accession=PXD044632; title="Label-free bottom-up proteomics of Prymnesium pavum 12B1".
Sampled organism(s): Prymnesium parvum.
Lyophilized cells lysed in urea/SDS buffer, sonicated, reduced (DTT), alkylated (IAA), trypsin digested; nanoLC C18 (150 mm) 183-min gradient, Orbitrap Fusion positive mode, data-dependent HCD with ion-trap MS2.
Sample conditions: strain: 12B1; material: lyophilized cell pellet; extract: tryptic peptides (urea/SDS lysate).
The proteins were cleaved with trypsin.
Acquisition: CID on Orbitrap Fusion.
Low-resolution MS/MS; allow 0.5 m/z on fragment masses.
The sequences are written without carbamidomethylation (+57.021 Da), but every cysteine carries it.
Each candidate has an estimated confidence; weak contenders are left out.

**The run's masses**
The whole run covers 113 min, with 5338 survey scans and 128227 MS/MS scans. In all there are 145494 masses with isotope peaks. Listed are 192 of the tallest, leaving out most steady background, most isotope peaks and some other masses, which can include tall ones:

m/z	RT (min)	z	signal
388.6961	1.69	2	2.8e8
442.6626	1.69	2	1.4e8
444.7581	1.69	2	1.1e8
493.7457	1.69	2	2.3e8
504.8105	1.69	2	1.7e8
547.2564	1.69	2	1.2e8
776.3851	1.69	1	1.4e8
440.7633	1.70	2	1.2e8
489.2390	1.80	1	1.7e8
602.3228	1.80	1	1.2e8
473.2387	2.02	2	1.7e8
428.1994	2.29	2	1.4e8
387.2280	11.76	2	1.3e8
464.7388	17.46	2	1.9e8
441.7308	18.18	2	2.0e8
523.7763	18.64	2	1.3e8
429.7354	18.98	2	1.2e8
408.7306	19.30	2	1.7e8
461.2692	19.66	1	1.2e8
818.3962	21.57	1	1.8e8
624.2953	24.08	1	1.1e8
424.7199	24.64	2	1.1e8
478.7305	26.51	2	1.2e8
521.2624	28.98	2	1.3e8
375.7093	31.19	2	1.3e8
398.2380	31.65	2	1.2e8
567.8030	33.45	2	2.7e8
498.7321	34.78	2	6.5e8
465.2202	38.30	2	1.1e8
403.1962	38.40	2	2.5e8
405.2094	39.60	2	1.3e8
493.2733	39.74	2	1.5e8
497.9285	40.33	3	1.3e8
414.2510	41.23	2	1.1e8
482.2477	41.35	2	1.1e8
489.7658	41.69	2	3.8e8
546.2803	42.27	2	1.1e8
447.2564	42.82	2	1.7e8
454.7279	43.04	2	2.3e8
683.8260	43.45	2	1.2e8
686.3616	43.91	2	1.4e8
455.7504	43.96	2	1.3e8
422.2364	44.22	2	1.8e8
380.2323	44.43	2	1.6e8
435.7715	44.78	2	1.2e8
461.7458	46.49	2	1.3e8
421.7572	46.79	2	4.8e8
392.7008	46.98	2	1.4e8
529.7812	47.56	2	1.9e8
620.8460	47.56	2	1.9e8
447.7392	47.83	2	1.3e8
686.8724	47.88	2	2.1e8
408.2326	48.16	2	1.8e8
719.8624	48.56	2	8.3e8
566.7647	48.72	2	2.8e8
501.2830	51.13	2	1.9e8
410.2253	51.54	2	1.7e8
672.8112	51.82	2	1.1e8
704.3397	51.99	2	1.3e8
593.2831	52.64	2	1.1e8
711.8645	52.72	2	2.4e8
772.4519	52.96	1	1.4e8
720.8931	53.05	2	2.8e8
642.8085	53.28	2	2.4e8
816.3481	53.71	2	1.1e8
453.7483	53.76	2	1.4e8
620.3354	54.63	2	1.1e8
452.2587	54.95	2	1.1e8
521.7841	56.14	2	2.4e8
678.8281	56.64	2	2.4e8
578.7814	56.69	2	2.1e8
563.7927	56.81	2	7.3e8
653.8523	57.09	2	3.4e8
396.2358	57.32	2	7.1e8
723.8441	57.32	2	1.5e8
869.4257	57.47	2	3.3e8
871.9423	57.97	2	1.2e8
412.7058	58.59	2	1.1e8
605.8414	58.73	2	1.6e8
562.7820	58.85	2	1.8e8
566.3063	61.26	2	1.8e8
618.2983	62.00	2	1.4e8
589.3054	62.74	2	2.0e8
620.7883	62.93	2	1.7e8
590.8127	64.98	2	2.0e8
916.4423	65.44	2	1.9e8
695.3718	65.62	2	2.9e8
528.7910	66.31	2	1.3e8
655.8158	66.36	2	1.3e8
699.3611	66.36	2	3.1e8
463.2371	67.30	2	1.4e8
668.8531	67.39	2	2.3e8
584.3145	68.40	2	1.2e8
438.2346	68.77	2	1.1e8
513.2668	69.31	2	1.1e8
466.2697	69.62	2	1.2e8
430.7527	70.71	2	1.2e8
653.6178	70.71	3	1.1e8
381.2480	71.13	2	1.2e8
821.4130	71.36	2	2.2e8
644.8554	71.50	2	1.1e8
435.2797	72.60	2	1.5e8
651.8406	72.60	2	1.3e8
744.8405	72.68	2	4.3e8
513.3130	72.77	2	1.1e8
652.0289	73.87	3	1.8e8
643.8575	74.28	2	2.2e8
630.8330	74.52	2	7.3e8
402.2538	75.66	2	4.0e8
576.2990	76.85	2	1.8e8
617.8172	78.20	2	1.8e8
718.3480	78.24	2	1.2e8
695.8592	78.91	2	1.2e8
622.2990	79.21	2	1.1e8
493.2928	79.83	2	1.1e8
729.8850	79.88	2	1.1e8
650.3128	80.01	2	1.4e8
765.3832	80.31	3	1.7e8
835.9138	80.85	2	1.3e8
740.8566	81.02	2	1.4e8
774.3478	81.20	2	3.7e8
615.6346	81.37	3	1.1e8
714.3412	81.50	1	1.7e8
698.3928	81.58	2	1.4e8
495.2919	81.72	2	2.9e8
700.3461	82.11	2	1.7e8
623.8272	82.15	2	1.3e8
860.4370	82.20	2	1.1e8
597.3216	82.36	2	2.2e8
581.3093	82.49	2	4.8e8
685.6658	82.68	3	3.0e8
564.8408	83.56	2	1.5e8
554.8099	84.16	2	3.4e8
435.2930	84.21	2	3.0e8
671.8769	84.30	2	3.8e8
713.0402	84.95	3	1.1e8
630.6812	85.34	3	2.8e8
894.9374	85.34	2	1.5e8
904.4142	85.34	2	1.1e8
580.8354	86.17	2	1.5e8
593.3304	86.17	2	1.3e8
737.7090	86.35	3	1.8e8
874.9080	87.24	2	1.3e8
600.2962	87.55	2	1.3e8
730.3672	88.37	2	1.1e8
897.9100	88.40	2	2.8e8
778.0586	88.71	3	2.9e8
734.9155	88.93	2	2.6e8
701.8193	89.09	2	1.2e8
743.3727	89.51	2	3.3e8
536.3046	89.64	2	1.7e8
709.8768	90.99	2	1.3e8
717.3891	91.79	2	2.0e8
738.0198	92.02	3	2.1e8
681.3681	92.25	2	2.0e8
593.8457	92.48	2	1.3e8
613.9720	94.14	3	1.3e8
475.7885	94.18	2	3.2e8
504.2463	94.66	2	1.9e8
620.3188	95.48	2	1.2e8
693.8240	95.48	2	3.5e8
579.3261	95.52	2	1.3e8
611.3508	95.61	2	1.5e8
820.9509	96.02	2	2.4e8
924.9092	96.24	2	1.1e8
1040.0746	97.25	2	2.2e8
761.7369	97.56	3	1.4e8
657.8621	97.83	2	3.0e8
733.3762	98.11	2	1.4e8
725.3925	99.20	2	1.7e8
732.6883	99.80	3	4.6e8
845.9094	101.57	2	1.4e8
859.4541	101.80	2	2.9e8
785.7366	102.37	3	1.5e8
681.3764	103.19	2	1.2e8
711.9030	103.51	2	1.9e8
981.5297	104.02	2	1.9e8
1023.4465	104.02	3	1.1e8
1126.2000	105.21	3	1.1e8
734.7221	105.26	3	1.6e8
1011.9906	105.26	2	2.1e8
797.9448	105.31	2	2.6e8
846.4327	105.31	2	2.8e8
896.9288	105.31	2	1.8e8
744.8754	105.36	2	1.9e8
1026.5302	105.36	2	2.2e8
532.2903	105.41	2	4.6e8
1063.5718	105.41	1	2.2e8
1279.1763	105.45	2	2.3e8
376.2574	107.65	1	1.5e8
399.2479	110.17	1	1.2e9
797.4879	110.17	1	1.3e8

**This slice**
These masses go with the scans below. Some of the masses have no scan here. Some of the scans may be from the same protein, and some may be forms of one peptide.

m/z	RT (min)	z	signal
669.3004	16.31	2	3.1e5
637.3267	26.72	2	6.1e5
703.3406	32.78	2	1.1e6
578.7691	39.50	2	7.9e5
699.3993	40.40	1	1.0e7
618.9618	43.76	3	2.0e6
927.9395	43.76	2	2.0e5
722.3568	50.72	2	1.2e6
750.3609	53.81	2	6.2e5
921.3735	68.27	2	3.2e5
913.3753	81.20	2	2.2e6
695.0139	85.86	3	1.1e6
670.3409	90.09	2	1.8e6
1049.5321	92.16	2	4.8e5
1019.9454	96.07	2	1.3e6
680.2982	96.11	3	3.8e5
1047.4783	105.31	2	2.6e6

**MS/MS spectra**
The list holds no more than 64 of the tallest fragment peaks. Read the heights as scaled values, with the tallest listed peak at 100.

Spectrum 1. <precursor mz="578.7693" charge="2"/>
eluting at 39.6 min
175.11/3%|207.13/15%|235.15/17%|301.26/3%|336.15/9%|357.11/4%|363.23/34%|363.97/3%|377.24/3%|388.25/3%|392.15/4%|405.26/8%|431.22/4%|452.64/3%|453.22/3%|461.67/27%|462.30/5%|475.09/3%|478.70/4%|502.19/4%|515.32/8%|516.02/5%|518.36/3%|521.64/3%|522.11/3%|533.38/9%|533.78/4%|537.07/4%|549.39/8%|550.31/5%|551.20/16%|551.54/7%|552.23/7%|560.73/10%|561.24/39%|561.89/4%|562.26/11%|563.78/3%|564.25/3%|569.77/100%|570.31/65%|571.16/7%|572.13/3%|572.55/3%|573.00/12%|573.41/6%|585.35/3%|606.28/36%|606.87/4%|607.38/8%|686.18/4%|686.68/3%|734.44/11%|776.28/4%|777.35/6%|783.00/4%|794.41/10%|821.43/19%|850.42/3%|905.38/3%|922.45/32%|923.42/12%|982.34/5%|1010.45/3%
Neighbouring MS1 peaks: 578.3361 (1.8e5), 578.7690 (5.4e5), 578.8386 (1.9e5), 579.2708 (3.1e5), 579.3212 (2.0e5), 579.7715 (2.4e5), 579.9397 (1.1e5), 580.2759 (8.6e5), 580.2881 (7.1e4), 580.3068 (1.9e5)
Matched peaks:
175.11 → y1
363.23 → y3
549.39 → y4
606.28 → y5
734.44 → y6
821.43 → y7
922.45 → y8
461.67 → y8++
235.15 → b2
336.15 → b3
551.20 → b5
794.41 → b7
905.38 → y8-NH3
405.26 → b4-H2O
533.38 → b5-H2O
776.28 → b7-H2O
777.35 → b7-NH3
207.13 → a2
569.77 → precursor-H2O++
923.42 → y8 iso1
Candidates, best first: {"YATSQGWSTR": "99%"}
From: Prokaryotic-type class I peptide chain release factors domain-containing protein (AB1Y20_004506, A0AB34IWN1)

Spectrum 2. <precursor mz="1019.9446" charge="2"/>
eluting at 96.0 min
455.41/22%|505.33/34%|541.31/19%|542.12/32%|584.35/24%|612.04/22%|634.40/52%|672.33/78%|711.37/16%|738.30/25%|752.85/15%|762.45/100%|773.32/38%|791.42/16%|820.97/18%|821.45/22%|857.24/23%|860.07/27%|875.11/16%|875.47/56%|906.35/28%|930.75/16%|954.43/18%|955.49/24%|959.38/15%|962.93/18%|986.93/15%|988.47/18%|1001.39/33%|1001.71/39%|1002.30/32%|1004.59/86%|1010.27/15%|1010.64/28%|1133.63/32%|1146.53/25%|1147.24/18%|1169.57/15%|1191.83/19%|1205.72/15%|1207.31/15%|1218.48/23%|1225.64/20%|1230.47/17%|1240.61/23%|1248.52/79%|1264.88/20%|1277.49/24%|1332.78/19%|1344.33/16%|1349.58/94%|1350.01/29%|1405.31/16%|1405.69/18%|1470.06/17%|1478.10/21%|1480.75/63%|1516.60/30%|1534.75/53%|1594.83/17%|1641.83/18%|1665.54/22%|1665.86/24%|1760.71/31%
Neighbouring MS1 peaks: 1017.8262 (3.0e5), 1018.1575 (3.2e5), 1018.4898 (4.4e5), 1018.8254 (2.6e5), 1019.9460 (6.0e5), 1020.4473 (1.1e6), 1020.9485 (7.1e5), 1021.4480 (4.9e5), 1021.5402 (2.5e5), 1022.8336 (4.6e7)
Matched peaks:
505.33 → y4
634.40 → y5
762.45 → y6
875.47 → y7
1004.59 → y8
1133.63 → y9
1248.52 → y10
1349.58 → y11
955.49 → y16++
791.42 → b7
906.35 → b8
1277.49 → b11
1405.69 → b12
1534.75 → b13
1665.86 → b14
672.33 → b6-H2O
773.32 → b7-H2O
1146.53 → b10-H2O
1516.60 → b13-H2O
1760.71 → b15-H2O
Candidates, best first: {"ELGENM(+15.99)TDEELQEMINK": "99%"}
From: EF-hand domain-containing protein (AB1Y20_002803, A0AB34JCU7)

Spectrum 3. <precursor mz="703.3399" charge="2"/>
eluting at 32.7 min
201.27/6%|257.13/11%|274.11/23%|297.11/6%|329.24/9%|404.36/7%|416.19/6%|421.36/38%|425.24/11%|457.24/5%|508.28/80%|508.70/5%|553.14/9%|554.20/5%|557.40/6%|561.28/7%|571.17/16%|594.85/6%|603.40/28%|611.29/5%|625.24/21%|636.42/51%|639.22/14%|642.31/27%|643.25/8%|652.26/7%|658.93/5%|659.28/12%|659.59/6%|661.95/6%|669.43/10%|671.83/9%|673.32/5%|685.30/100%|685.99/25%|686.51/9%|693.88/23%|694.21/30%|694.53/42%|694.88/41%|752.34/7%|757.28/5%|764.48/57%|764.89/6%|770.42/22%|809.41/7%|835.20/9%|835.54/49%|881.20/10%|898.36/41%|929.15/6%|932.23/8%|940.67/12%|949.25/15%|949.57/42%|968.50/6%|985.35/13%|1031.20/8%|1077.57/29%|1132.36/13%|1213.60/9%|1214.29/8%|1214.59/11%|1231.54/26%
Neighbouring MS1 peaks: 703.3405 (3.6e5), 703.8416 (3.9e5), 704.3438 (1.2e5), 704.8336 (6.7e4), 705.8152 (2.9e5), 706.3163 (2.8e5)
Matched peaks:
274.11 → y2
421.36 → y3
508.28 → y4
636.42 → y5
764.48 → y6
835.54 → y7
949.57 → y8
1077.57 → y9
603.40 → y10++
201.27 → b2
329.24 → b3
457.24 → b4
571.17 → b5
642.31 → b6
770.42 → b7
898.36 → b8
985.35 → b9
1132.36 → b10
1231.54 → b11
257.13 → y2-NH3
404.36 → y3-NH3
658.93 → y11-H2O++
553.14 → b5-H2O
625.24 → b6-NH3
752.34 → b7-H2O
968.50 → b9-NH3
1213.60 → b11-H2O
1214.59 → b11-NH3
694.53 → precursor-H2O++
643.25 → b6 iso1
Candidates, best first: {"AEQQNAQQSFVR": "99%"}
From: PPM-type phosphatase domain-containing protein (AB1Y20_020977, A0AB34JK03)

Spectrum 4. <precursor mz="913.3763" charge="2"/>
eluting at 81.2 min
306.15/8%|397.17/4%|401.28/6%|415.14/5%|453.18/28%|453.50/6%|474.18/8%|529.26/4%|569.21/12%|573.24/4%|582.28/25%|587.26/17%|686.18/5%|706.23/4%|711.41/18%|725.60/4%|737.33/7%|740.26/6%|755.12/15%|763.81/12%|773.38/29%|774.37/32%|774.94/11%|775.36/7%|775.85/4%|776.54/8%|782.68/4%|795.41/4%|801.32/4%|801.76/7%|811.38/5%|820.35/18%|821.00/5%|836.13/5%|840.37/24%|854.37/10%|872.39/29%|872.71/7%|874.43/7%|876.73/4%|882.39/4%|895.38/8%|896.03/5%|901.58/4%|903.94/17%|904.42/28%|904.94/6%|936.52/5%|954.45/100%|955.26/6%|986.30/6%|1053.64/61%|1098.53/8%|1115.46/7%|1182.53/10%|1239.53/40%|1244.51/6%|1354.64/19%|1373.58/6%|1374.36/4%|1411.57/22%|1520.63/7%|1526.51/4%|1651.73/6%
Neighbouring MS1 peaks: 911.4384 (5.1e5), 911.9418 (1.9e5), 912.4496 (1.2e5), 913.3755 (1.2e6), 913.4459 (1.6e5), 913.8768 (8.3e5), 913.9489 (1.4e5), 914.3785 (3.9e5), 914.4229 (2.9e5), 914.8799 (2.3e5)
Matched peaks:
306.15 → y2
453.18 → y3
582.28 → y4
711.41 → y5
840.37 → y6
954.45 → y7
1053.64 → y8
1182.53 → y9
1239.53 → y10
1354.64 → y11
1411.57 → y12
706.23 → y12++
1526.51 → y13
763.81 → y13++
820.35 → y14++
415.14 → b4
587.26 → b6
773.38 → b8
872.39 → b9
986.30 → b10
1115.46 → b11
1244.51 → b12
1373.58 → b13
1520.63 → b14
1651.73 → b15
936.52 → y7-H2O
811.38 → y14-H2O++
397.17 → b4-H2O
569.21 → b6-H2O
854.37 → b9-H2O
1098.53 → b11-NH3
904.42 → precursor-H2O++
955.26 → y7 iso1
Candidates, best first: {"ADLDGDGEVNEEEFMR": "99%"}
From: EF-hand domain-containing protein (AB1Y20_002803, A0AB34JCU7)

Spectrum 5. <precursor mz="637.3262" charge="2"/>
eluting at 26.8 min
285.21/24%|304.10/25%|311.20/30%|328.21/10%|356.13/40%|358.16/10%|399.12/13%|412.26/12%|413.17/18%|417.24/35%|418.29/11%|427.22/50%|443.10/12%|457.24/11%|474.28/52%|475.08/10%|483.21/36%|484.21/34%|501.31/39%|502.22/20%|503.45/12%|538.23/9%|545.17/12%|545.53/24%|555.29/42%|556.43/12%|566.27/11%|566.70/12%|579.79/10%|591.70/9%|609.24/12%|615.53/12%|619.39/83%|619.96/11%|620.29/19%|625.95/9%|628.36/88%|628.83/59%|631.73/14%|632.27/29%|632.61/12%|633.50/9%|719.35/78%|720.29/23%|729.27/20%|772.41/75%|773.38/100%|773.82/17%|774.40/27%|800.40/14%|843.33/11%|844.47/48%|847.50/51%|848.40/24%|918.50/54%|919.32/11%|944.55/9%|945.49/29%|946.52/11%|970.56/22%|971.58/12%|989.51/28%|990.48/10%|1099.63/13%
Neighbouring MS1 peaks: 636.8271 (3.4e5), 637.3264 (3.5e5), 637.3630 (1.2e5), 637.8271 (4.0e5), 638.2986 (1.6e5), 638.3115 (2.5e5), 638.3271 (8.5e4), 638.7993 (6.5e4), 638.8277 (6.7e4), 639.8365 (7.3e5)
Matched peaks:
304.10 → y2
417.24 → y3
474.28 → y4
545.17 → y5
632.27 → y6
719.35 → y7
847.50 → y8
918.50 → y9
989.51 → y10
566.27 → y12++
285.21 → b4
356.13 → b5
427.22 → b6
555.29 → b7
729.27 → b9
800.40 → b10
970.56 → b12
1099.63 → b13
457.24 → y4-NH3
538.23 → b7-NH3
328.21 → a5
628.36 → precursor-H2O++
418.29 → y3 iso1
475.08 → y4 iso1
556.43 → b7 iso1
720.29 → y7 iso1
848.40 → y8 iso1
919.32 → y9 iso1
971.58 → b12 iso1
990.48 → y10 iso1
Candidates, best first: {"AAAAAAQSSAGLER": "99%"}
From: J domain-containing protein (AB1Y20_002611, A0AB34J9K7)

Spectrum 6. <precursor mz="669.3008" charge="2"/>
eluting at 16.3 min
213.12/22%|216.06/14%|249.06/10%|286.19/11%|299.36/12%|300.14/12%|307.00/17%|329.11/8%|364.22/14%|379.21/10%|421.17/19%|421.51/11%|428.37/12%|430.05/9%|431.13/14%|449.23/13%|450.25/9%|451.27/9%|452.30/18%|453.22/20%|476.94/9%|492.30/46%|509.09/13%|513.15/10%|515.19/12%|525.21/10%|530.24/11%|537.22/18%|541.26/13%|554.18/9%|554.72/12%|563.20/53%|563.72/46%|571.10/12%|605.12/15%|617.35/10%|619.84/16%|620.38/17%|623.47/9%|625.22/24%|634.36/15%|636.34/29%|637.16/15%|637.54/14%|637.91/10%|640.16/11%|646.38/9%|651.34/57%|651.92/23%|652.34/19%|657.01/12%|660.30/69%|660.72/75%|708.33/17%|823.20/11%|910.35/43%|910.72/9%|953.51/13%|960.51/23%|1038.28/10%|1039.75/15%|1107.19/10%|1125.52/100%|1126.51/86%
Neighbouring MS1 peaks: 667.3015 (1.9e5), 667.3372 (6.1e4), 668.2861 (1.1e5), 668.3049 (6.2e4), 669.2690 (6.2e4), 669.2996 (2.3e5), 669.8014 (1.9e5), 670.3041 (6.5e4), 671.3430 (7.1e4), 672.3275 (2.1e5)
Matched peaks:
307.00 → y2
364.22 → y3
421.17 → y4
492.30 → y5
708.33 → y7
823.20 → y8
910.35 → y9
1038.28 → y10
1125.52 → y11
563.20 → y11++
619.84 → y12++
213.12 → b2
300.14 → b3
428.37 → b4
515.19 → b5
660.72 → precursor-H2O++
1126.51 → y11 iso1
Candidates, best first: {"VISQSDSEAGGCK": "99%"}
From: Prokaryotic-type class I peptide chain release factors domain-containing protein (AB1Y20_004506, A0AB34IWN1)

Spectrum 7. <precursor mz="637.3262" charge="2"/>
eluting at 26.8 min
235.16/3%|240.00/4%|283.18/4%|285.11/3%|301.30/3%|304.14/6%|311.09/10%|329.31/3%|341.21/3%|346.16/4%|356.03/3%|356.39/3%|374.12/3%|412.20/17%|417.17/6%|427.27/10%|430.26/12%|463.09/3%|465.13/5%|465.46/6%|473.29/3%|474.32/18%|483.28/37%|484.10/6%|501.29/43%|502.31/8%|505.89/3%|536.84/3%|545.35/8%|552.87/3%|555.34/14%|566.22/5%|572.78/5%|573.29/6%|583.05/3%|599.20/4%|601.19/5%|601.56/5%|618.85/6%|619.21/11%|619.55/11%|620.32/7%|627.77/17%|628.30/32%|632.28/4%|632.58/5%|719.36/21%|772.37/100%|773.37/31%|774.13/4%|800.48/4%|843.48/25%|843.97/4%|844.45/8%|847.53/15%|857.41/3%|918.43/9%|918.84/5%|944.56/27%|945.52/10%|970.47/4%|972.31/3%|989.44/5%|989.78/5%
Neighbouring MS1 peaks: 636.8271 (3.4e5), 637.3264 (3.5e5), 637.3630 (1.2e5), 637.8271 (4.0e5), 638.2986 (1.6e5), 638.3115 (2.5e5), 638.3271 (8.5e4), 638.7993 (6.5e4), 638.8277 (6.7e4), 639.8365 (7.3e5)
Same precursor as scan 5 and at about the same time. The peaks in common include scan 5's b12, y2, y4, y5, y6, y7, y8 and y9.
Matched peaks:
304.14 → y2
474.32 → y4
545.35 → y5
632.28 → y6
719.36 → y7
847.53 → y8
918.43 → y9
285.11 → b4
427.27 → b6
555.34 → b7
800.48 → b10
857.41 → b11
970.47 → b12
628.30 → precursor-H2O++
Candidates, best first: {"AAAAAAQSSAGLER": "99%"}
From: J domain-containing protein (AB1Y20_002611, A0AB34J9K7)

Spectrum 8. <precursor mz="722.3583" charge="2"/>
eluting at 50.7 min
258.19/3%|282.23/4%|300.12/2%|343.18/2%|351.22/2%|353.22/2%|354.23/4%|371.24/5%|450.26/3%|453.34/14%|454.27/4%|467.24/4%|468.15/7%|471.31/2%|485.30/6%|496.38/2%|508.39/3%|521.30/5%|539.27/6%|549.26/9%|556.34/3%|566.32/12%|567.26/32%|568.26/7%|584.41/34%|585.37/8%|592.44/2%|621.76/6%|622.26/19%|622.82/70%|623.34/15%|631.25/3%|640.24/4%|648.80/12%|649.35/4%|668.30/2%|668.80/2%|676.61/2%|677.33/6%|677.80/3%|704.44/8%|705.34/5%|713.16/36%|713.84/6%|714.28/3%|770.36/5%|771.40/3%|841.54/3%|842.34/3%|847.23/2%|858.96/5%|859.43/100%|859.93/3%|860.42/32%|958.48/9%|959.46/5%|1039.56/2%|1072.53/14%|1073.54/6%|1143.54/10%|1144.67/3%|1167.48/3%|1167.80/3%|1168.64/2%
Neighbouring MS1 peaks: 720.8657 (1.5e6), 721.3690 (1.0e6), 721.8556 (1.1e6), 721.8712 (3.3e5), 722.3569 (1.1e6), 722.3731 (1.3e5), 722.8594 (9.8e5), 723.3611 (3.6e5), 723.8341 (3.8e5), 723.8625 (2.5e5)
Matched peaks:
859.43 → y8
958.48 → y9
1072.53 → y10
1143.54 → y11
622.26 → y12++
300.12 → b3
371.24 → b4
485.30 → b5
584.41 → b6
1039.56 → b10
648.80 → b12++
258.19 → y3-H2O
842.34 → y8-NH3
282.23 → b3-H2O
353.22 → b4-H2O
467.24 → b5-H2O
566.32 → b6-H2O
567.26 → b6-NH3
343.18 → a4
556.34 → a6
713.16 → precursor-H2O++
568.26 → b6-NH3 iso1
585.37 → b6 iso1
959.46 → y9 iso1
1073.54 → y10 iso1
1144.67 → y11 iso1
Candidates, best first: {"LSVANVPKDDQEGA picked at isotope +1": "99%"}
From: PPM-type phosphatase domain-containing protein (AB1Y20_020977, A0AB34JK03)

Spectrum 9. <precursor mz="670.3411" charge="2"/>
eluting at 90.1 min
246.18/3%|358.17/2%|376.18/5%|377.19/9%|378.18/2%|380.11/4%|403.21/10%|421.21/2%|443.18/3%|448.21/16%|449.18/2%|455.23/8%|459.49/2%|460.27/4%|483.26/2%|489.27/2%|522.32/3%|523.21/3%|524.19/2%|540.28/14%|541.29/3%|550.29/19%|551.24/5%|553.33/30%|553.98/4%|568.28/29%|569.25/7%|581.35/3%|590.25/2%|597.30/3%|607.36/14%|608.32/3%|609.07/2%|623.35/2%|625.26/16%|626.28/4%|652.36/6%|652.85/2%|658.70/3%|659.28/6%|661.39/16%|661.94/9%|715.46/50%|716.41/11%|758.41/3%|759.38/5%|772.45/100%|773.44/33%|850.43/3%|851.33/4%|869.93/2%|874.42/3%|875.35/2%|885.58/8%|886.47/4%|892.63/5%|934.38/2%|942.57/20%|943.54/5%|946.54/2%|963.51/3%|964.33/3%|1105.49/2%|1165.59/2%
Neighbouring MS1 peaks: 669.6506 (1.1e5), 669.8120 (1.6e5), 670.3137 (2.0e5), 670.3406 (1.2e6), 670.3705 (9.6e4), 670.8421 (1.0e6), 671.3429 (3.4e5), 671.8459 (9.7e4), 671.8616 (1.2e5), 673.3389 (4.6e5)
Matched peaks:
246.18 → y2
377.19 → y3
448.21 → y4
715.46 → y7
772.45 → y8
885.58 → y9
942.57 → y10
553.33 → y11++
455.23 → b4
568.28 → b5
625.26 → b6
892.63 → b9
963.51 → b10
1165.59 → b12
380.11 → b3-H2O
550.29 → b5-H2O
607.36 → b6-H2O
874.42 → b9-H2O
540.28 → a5
661.39 → precursor-H2O++
378.18 → y3 iso1
449.18 → y4 iso1
569.25 → b5 iso1
608.32 → b6-H2O iso1
626.28 → b6 iso1
716.41 → y7 iso1
773.44 → y8 iso1
875.35 → b9-H2O iso1
886.47 → y9 iso1
943.54 → y10 iso1
Candidates, best first: {"FSYGLGPGLAMAR": "99%"}
From: PPM-type phosphatase domain-containing protein (AB1Y20_020977, A0AB34JK03)

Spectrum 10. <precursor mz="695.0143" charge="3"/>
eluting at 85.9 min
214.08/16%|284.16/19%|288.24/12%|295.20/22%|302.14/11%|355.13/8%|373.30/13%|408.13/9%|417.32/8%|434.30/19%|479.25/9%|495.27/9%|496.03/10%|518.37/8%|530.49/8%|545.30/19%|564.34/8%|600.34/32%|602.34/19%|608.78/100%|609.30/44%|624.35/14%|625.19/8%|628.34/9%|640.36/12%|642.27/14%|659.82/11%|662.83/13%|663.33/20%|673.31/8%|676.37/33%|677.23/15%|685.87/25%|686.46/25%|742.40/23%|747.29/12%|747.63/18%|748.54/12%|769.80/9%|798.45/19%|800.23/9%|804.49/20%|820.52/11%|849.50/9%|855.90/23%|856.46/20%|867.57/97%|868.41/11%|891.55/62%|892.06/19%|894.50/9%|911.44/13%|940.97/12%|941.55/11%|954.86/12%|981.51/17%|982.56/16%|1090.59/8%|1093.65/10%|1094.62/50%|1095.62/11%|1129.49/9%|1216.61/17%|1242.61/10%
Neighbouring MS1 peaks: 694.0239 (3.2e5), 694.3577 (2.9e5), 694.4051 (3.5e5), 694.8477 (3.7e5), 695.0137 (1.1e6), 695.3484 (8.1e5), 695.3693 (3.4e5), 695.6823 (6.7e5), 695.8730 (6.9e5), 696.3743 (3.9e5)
Matched peaks:
288.24 → y2
417.32 → y3
545.30 → y4
676.37 → y5
804.49 → y6
1216.61 → y9
608.78 → y9++
742.40 → y12++
820.52 → y13++
855.90 → y14++
891.55 → y15++
940.97 → y16++
302.14 → b3
373.30 → b4
600.34 → b6
867.57 → b9
434.30 → b9++
1093.65 → b11
640.36 → b12++
284.16 → b3-H2O
355.13 → b4-H2O
849.50 → b9-H2O
677.23 → y5 iso1
868.41 → b9 iso1
Candidates, best first: {"DSVAARPGIPEWQMQELR": "99%"}
From: EF-hand domain-containing protein (AB1Y20_002803, A0AB34JCU7)

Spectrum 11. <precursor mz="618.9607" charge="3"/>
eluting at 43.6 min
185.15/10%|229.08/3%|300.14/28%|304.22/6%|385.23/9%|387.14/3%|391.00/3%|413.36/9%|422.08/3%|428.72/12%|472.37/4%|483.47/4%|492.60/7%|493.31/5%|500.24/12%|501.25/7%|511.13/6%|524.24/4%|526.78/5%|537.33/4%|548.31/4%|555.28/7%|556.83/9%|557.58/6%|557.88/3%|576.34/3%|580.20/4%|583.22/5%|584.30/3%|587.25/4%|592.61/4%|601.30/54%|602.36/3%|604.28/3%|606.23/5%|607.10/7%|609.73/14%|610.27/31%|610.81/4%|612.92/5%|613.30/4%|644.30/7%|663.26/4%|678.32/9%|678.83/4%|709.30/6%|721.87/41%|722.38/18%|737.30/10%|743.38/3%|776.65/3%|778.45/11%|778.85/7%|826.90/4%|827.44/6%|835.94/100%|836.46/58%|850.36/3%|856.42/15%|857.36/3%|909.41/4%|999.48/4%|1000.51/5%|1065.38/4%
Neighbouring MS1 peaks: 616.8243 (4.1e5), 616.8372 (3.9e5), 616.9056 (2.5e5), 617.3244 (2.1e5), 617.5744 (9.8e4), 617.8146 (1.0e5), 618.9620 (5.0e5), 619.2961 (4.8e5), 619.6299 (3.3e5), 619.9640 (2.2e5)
Matched peaks:
304.22 → y2
644.30 → y5
856.42 → y7
428.72 → y7++
556.83 → y9++
678.32 → y11++
721.87 → y12++
778.45 → y13++
835.94 → y14++
185.15 → b2
300.14 → b3
413.36 → b4
743.38 → b7
999.48 → b9
610.27 → b6-H2O
385.23 → a4
500.24 → b5 or b9++
857.36 → y7 iso1
Candidates, best first: {"AIDLSQDQKPDNPEER": "99%"}
From: PPM-type phosphatase domain-containing protein (AB1Y20_020977, A0AB34JK03)

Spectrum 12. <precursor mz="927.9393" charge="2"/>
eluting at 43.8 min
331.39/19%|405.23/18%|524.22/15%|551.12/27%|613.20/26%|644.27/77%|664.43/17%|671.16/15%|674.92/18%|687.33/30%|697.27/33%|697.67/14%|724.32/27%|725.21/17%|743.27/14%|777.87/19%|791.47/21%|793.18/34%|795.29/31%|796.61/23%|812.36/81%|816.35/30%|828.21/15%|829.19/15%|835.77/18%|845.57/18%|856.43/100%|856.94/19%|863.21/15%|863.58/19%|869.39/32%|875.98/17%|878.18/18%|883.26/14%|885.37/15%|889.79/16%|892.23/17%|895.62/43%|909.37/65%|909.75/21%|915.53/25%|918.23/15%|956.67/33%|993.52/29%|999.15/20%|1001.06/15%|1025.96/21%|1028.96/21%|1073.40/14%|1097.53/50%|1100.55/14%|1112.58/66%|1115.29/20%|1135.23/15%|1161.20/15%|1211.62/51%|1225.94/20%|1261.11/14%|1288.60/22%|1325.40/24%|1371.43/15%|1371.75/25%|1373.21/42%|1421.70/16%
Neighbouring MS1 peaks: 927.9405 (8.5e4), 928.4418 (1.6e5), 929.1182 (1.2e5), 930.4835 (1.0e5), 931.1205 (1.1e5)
The same neutral mass as scan 11, at another charge and at about the same time. The peaks in common include that scan's b7, y5 and y7.
Matched peaks:
644.27 → y5
856.43 → y7
1112.58 → y9
743.27 → b7
1211.62 → b11
Candidates, best first: {"AIDLSQDQKPDNPEER": "90%"}
From: PPM-type phosphatase domain-containing protein (AB1Y20_020977, A0AB34JK03)

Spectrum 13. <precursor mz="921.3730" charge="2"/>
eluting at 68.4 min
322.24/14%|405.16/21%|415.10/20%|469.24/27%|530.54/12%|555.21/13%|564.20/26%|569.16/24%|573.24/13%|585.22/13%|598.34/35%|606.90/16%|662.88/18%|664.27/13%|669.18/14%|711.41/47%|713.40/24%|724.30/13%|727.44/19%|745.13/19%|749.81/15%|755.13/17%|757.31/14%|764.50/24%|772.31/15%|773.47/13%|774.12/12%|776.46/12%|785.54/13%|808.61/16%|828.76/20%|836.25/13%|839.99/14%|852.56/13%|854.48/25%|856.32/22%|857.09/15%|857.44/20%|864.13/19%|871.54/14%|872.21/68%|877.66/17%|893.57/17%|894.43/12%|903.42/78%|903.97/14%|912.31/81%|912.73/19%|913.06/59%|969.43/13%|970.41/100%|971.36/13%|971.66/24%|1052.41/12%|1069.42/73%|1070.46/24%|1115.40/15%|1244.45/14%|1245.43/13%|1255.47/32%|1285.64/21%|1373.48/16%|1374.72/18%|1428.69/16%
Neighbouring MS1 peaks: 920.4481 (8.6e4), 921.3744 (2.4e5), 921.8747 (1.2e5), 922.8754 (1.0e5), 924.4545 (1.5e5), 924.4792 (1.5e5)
Relative to scan 4, this peptide measures about 15.99 Da heavier. The peaks in common include scan 4's b4, b9, b11, b12 and b13. Shifted by that mass: that scan's y2 to 322.24, y3 to 469.24, y4 to 598.34, y5 to 727.44, y6 to 856.32.
Matched peaks:
322.24 → y2
469.24 → y3
598.34 → y4
727.44 → y5
856.32 → y6
970.41 → y7
1069.42 → y8
1255.47 → y10
415.10 → b4
872.21 → b9
1115.40 → b11
1244.45 → b12
1373.48 → b13
1052.41 → y8-NH3
569.16 → b6-H2O
755.13 → b8-H2O
969.43 → b10-NH3
912.31 → precursor-H2O++
971.36 → y7 iso1
1070.46 → y8 iso1
1245.43 → b12 iso1
Candidates, best first: {"ADLDGDGEVNEEEFM(+15.99)R": "99%"}
From: EF-hand domain-containing protein (AB1Y20_002803, A0AB34JCU7)

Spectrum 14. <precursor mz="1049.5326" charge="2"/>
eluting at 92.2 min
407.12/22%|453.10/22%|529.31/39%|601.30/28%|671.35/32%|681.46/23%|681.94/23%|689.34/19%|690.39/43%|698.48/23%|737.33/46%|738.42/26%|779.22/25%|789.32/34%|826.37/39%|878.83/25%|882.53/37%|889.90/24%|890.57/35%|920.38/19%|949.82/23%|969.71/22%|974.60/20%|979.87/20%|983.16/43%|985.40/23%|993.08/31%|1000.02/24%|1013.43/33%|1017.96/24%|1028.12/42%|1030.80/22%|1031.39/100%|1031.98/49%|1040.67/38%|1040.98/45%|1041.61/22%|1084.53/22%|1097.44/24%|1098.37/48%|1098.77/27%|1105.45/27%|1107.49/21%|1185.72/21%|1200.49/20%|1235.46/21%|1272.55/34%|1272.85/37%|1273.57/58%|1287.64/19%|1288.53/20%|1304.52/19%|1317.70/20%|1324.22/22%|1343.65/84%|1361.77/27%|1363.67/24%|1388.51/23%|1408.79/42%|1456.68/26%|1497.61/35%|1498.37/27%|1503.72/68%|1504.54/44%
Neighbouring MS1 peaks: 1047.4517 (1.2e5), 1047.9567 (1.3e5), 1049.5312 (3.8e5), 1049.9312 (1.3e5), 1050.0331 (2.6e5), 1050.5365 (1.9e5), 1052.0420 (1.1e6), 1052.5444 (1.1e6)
Matched peaks:
698.48 → y6
882.53 → y8
969.71 → y9
1084.53 → y10
1185.72 → y11
1272.85 → y12
1343.65 → y13
1456.68 → y14
826.37 → b9
1287.64 → b14
737.33 → b8-H2O
1040.67 → precursor-H2O++
738.42 → b8-H2O iso1
Candidates, best first: {"APATLTSLASTDSALYATTSR": "90%"}
From: RCC1-like domain-containing protein (AB1Y20_021842, A0AB34JNM3)

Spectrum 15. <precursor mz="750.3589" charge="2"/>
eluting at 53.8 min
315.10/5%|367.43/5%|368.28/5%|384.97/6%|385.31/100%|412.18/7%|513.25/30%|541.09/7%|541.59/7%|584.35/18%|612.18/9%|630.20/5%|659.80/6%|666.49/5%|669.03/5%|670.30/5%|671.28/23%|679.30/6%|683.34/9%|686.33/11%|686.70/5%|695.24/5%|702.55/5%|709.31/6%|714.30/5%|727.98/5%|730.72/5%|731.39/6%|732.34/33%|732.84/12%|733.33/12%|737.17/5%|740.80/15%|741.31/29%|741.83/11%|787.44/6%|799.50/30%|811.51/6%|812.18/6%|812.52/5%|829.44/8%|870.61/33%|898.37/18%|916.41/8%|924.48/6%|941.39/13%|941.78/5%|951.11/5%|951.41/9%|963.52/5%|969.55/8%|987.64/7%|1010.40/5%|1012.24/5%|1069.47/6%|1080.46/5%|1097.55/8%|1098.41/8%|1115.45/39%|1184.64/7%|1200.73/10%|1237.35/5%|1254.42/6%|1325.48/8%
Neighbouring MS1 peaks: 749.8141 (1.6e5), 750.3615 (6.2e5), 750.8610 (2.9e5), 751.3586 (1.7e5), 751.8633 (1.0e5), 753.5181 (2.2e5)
Matched peaks:
385.31 → y3
513.25 → y4
584.35 → y5
671.28 → y6
799.50 → y7
870.61 → y8
941.39 → y9
1184.64 → y11
686.33 → y12++
630.20 → b5
829.44 → b7
916.41 → b8
1115.45 → b10
1325.48 → b12
924.48 → y9-NH3
412.18 → b3-H2O
541.09 → b4-H2O
612.18 → b5-H2O
683.34 → b6-H2O
812.18 → b7-NH3
898.37 → b8-H2O
969.55 → b9-H2O
1097.55 → b10-H2O
1098.41 → b10-NH3
741.31 → precursor-H2O++
Candidates, best first: {"EWNEAAQSAQPIR": "99%"}
From: RCC1-like domain-containing protein (AB1Y20_021842, A0AB34JNM3)

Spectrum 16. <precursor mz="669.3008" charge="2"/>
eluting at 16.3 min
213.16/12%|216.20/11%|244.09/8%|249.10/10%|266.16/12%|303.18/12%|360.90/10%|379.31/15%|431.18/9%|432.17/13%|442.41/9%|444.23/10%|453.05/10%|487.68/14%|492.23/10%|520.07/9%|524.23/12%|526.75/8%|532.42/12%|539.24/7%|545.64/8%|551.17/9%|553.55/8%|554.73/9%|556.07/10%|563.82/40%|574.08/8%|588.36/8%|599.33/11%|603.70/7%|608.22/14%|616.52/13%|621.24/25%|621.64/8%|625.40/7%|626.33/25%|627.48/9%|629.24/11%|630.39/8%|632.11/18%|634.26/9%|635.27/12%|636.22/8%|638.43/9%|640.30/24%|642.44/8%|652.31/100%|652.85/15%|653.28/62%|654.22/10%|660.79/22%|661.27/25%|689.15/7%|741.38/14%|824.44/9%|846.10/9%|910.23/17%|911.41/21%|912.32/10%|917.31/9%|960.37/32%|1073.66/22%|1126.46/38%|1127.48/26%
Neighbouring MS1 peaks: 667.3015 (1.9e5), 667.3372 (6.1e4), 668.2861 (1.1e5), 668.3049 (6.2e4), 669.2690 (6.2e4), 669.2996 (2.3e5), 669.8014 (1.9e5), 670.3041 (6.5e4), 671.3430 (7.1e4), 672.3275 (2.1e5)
The same precursor as scan 6 and at about the same time. Shared peaks include that scan's b2, y5 and y9.
Matched peaks:
492.23 → y5
621.24 → y6
910.23 → y9
213.16 → b2
917.31 → b9
Candidates, best first: {"VISQSDSEAGGCK": "90%"}
From: Prokaryotic-type class I peptide chain release factors domain-containing protein (AB1Y20_004506, A0AB34IWN1)

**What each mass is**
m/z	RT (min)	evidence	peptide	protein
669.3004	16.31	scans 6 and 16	VISQSDSEAGGCK	Prokaryotic-type class I peptide chain release factors domain-containing protein (A0AB34IWN1)
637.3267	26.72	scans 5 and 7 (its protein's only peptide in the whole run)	AAAAAAQSSAGLER	J domain-containing protein (A0AB34J9K7) (rests on one peptide)
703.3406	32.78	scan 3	AEQQNAQQSFVR	PPM-type phosphatase domain-containing protein (A0AB34JK03)
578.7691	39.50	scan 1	YATSQGWSTR	Prokaryotic-type class I peptide chain release factors domain-containing protein (A0AB34IWN1)
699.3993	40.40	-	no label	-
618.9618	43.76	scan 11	AIDLSQDQKPDNPEER	PPM-type phosphatase domain-containing protein (A0AB34JK03)
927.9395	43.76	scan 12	AIDLSQDQKPDNPEER	PPM-type phosphatase domain-containing protein (A0AB34JK03)
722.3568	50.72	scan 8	LSVANVPKDDQEGA picked at isotope +1	PPM-type phosphatase domain-containing protein (A0AB34JK03)
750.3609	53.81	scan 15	EWNEAAQSAQPIR	RCC1-like domain-containing protein (A0AB34JNM3)
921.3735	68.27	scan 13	ADLDGDGEVNEEEFM(+15.99)R	EF-hand domain-containing protein (A0AB34JCU7)
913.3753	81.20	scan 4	ADLDGDGEVNEEEFMR	EF-hand domain-containing protein (A0AB34JCU7)
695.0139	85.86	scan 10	DSVAARPGIPEWQMQELR	EF-hand domain-containing protein (A0AB34JCU7)
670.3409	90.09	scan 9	FSYGLGPGLAMAR	PPM-type phosphatase domain-containing protein (A0AB34JK03)
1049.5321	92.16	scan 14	APATLTSLASTDSALYATTSR	RCC1-like domain-containing protein (A0AB34JNM3)
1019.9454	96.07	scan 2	ELGENM(+15.99)TDEELQEMINK	EF-hand domain-containing protein (A0AB34JCU7)
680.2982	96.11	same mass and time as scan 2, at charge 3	ELGENM(+15.99)TDEELQEMINK	EF-hand domain-containing protein (A0AB34JCU7)
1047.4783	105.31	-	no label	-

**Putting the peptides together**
- Scans 1, 6 and 16: 2 peptides of Prokaryotic-type class I peptide chain release factors domain-containing protein (AB1Y20_004506, A0AB34IWN1). These scans cover residues 192-214 of its 413 residues.
- Scans 2, 4, 10 and 13: 3 peptides of EF-hand domain-containing protein (AB1Y20_002803, A0AB34JCU7). These scans cover residues 64-81 and 179-211 of its 224 residues.
- Scans 3, 8, 9, 11 and 12: 4 peptides of PPM-type phosphatase domain-containing protein (AB1Y20_020977, A0AB34JK03). These scans cover residues 184-199, 224-236, 387-398 and 401-414 of its 414 residues.
- Scans 14 and 15: 2 peptides of RCC1-like domain-containing protein (AB1Y20_021842, A0AB34JNM3). These scans cover residues 100-120 and 325-337 of its 408 residues.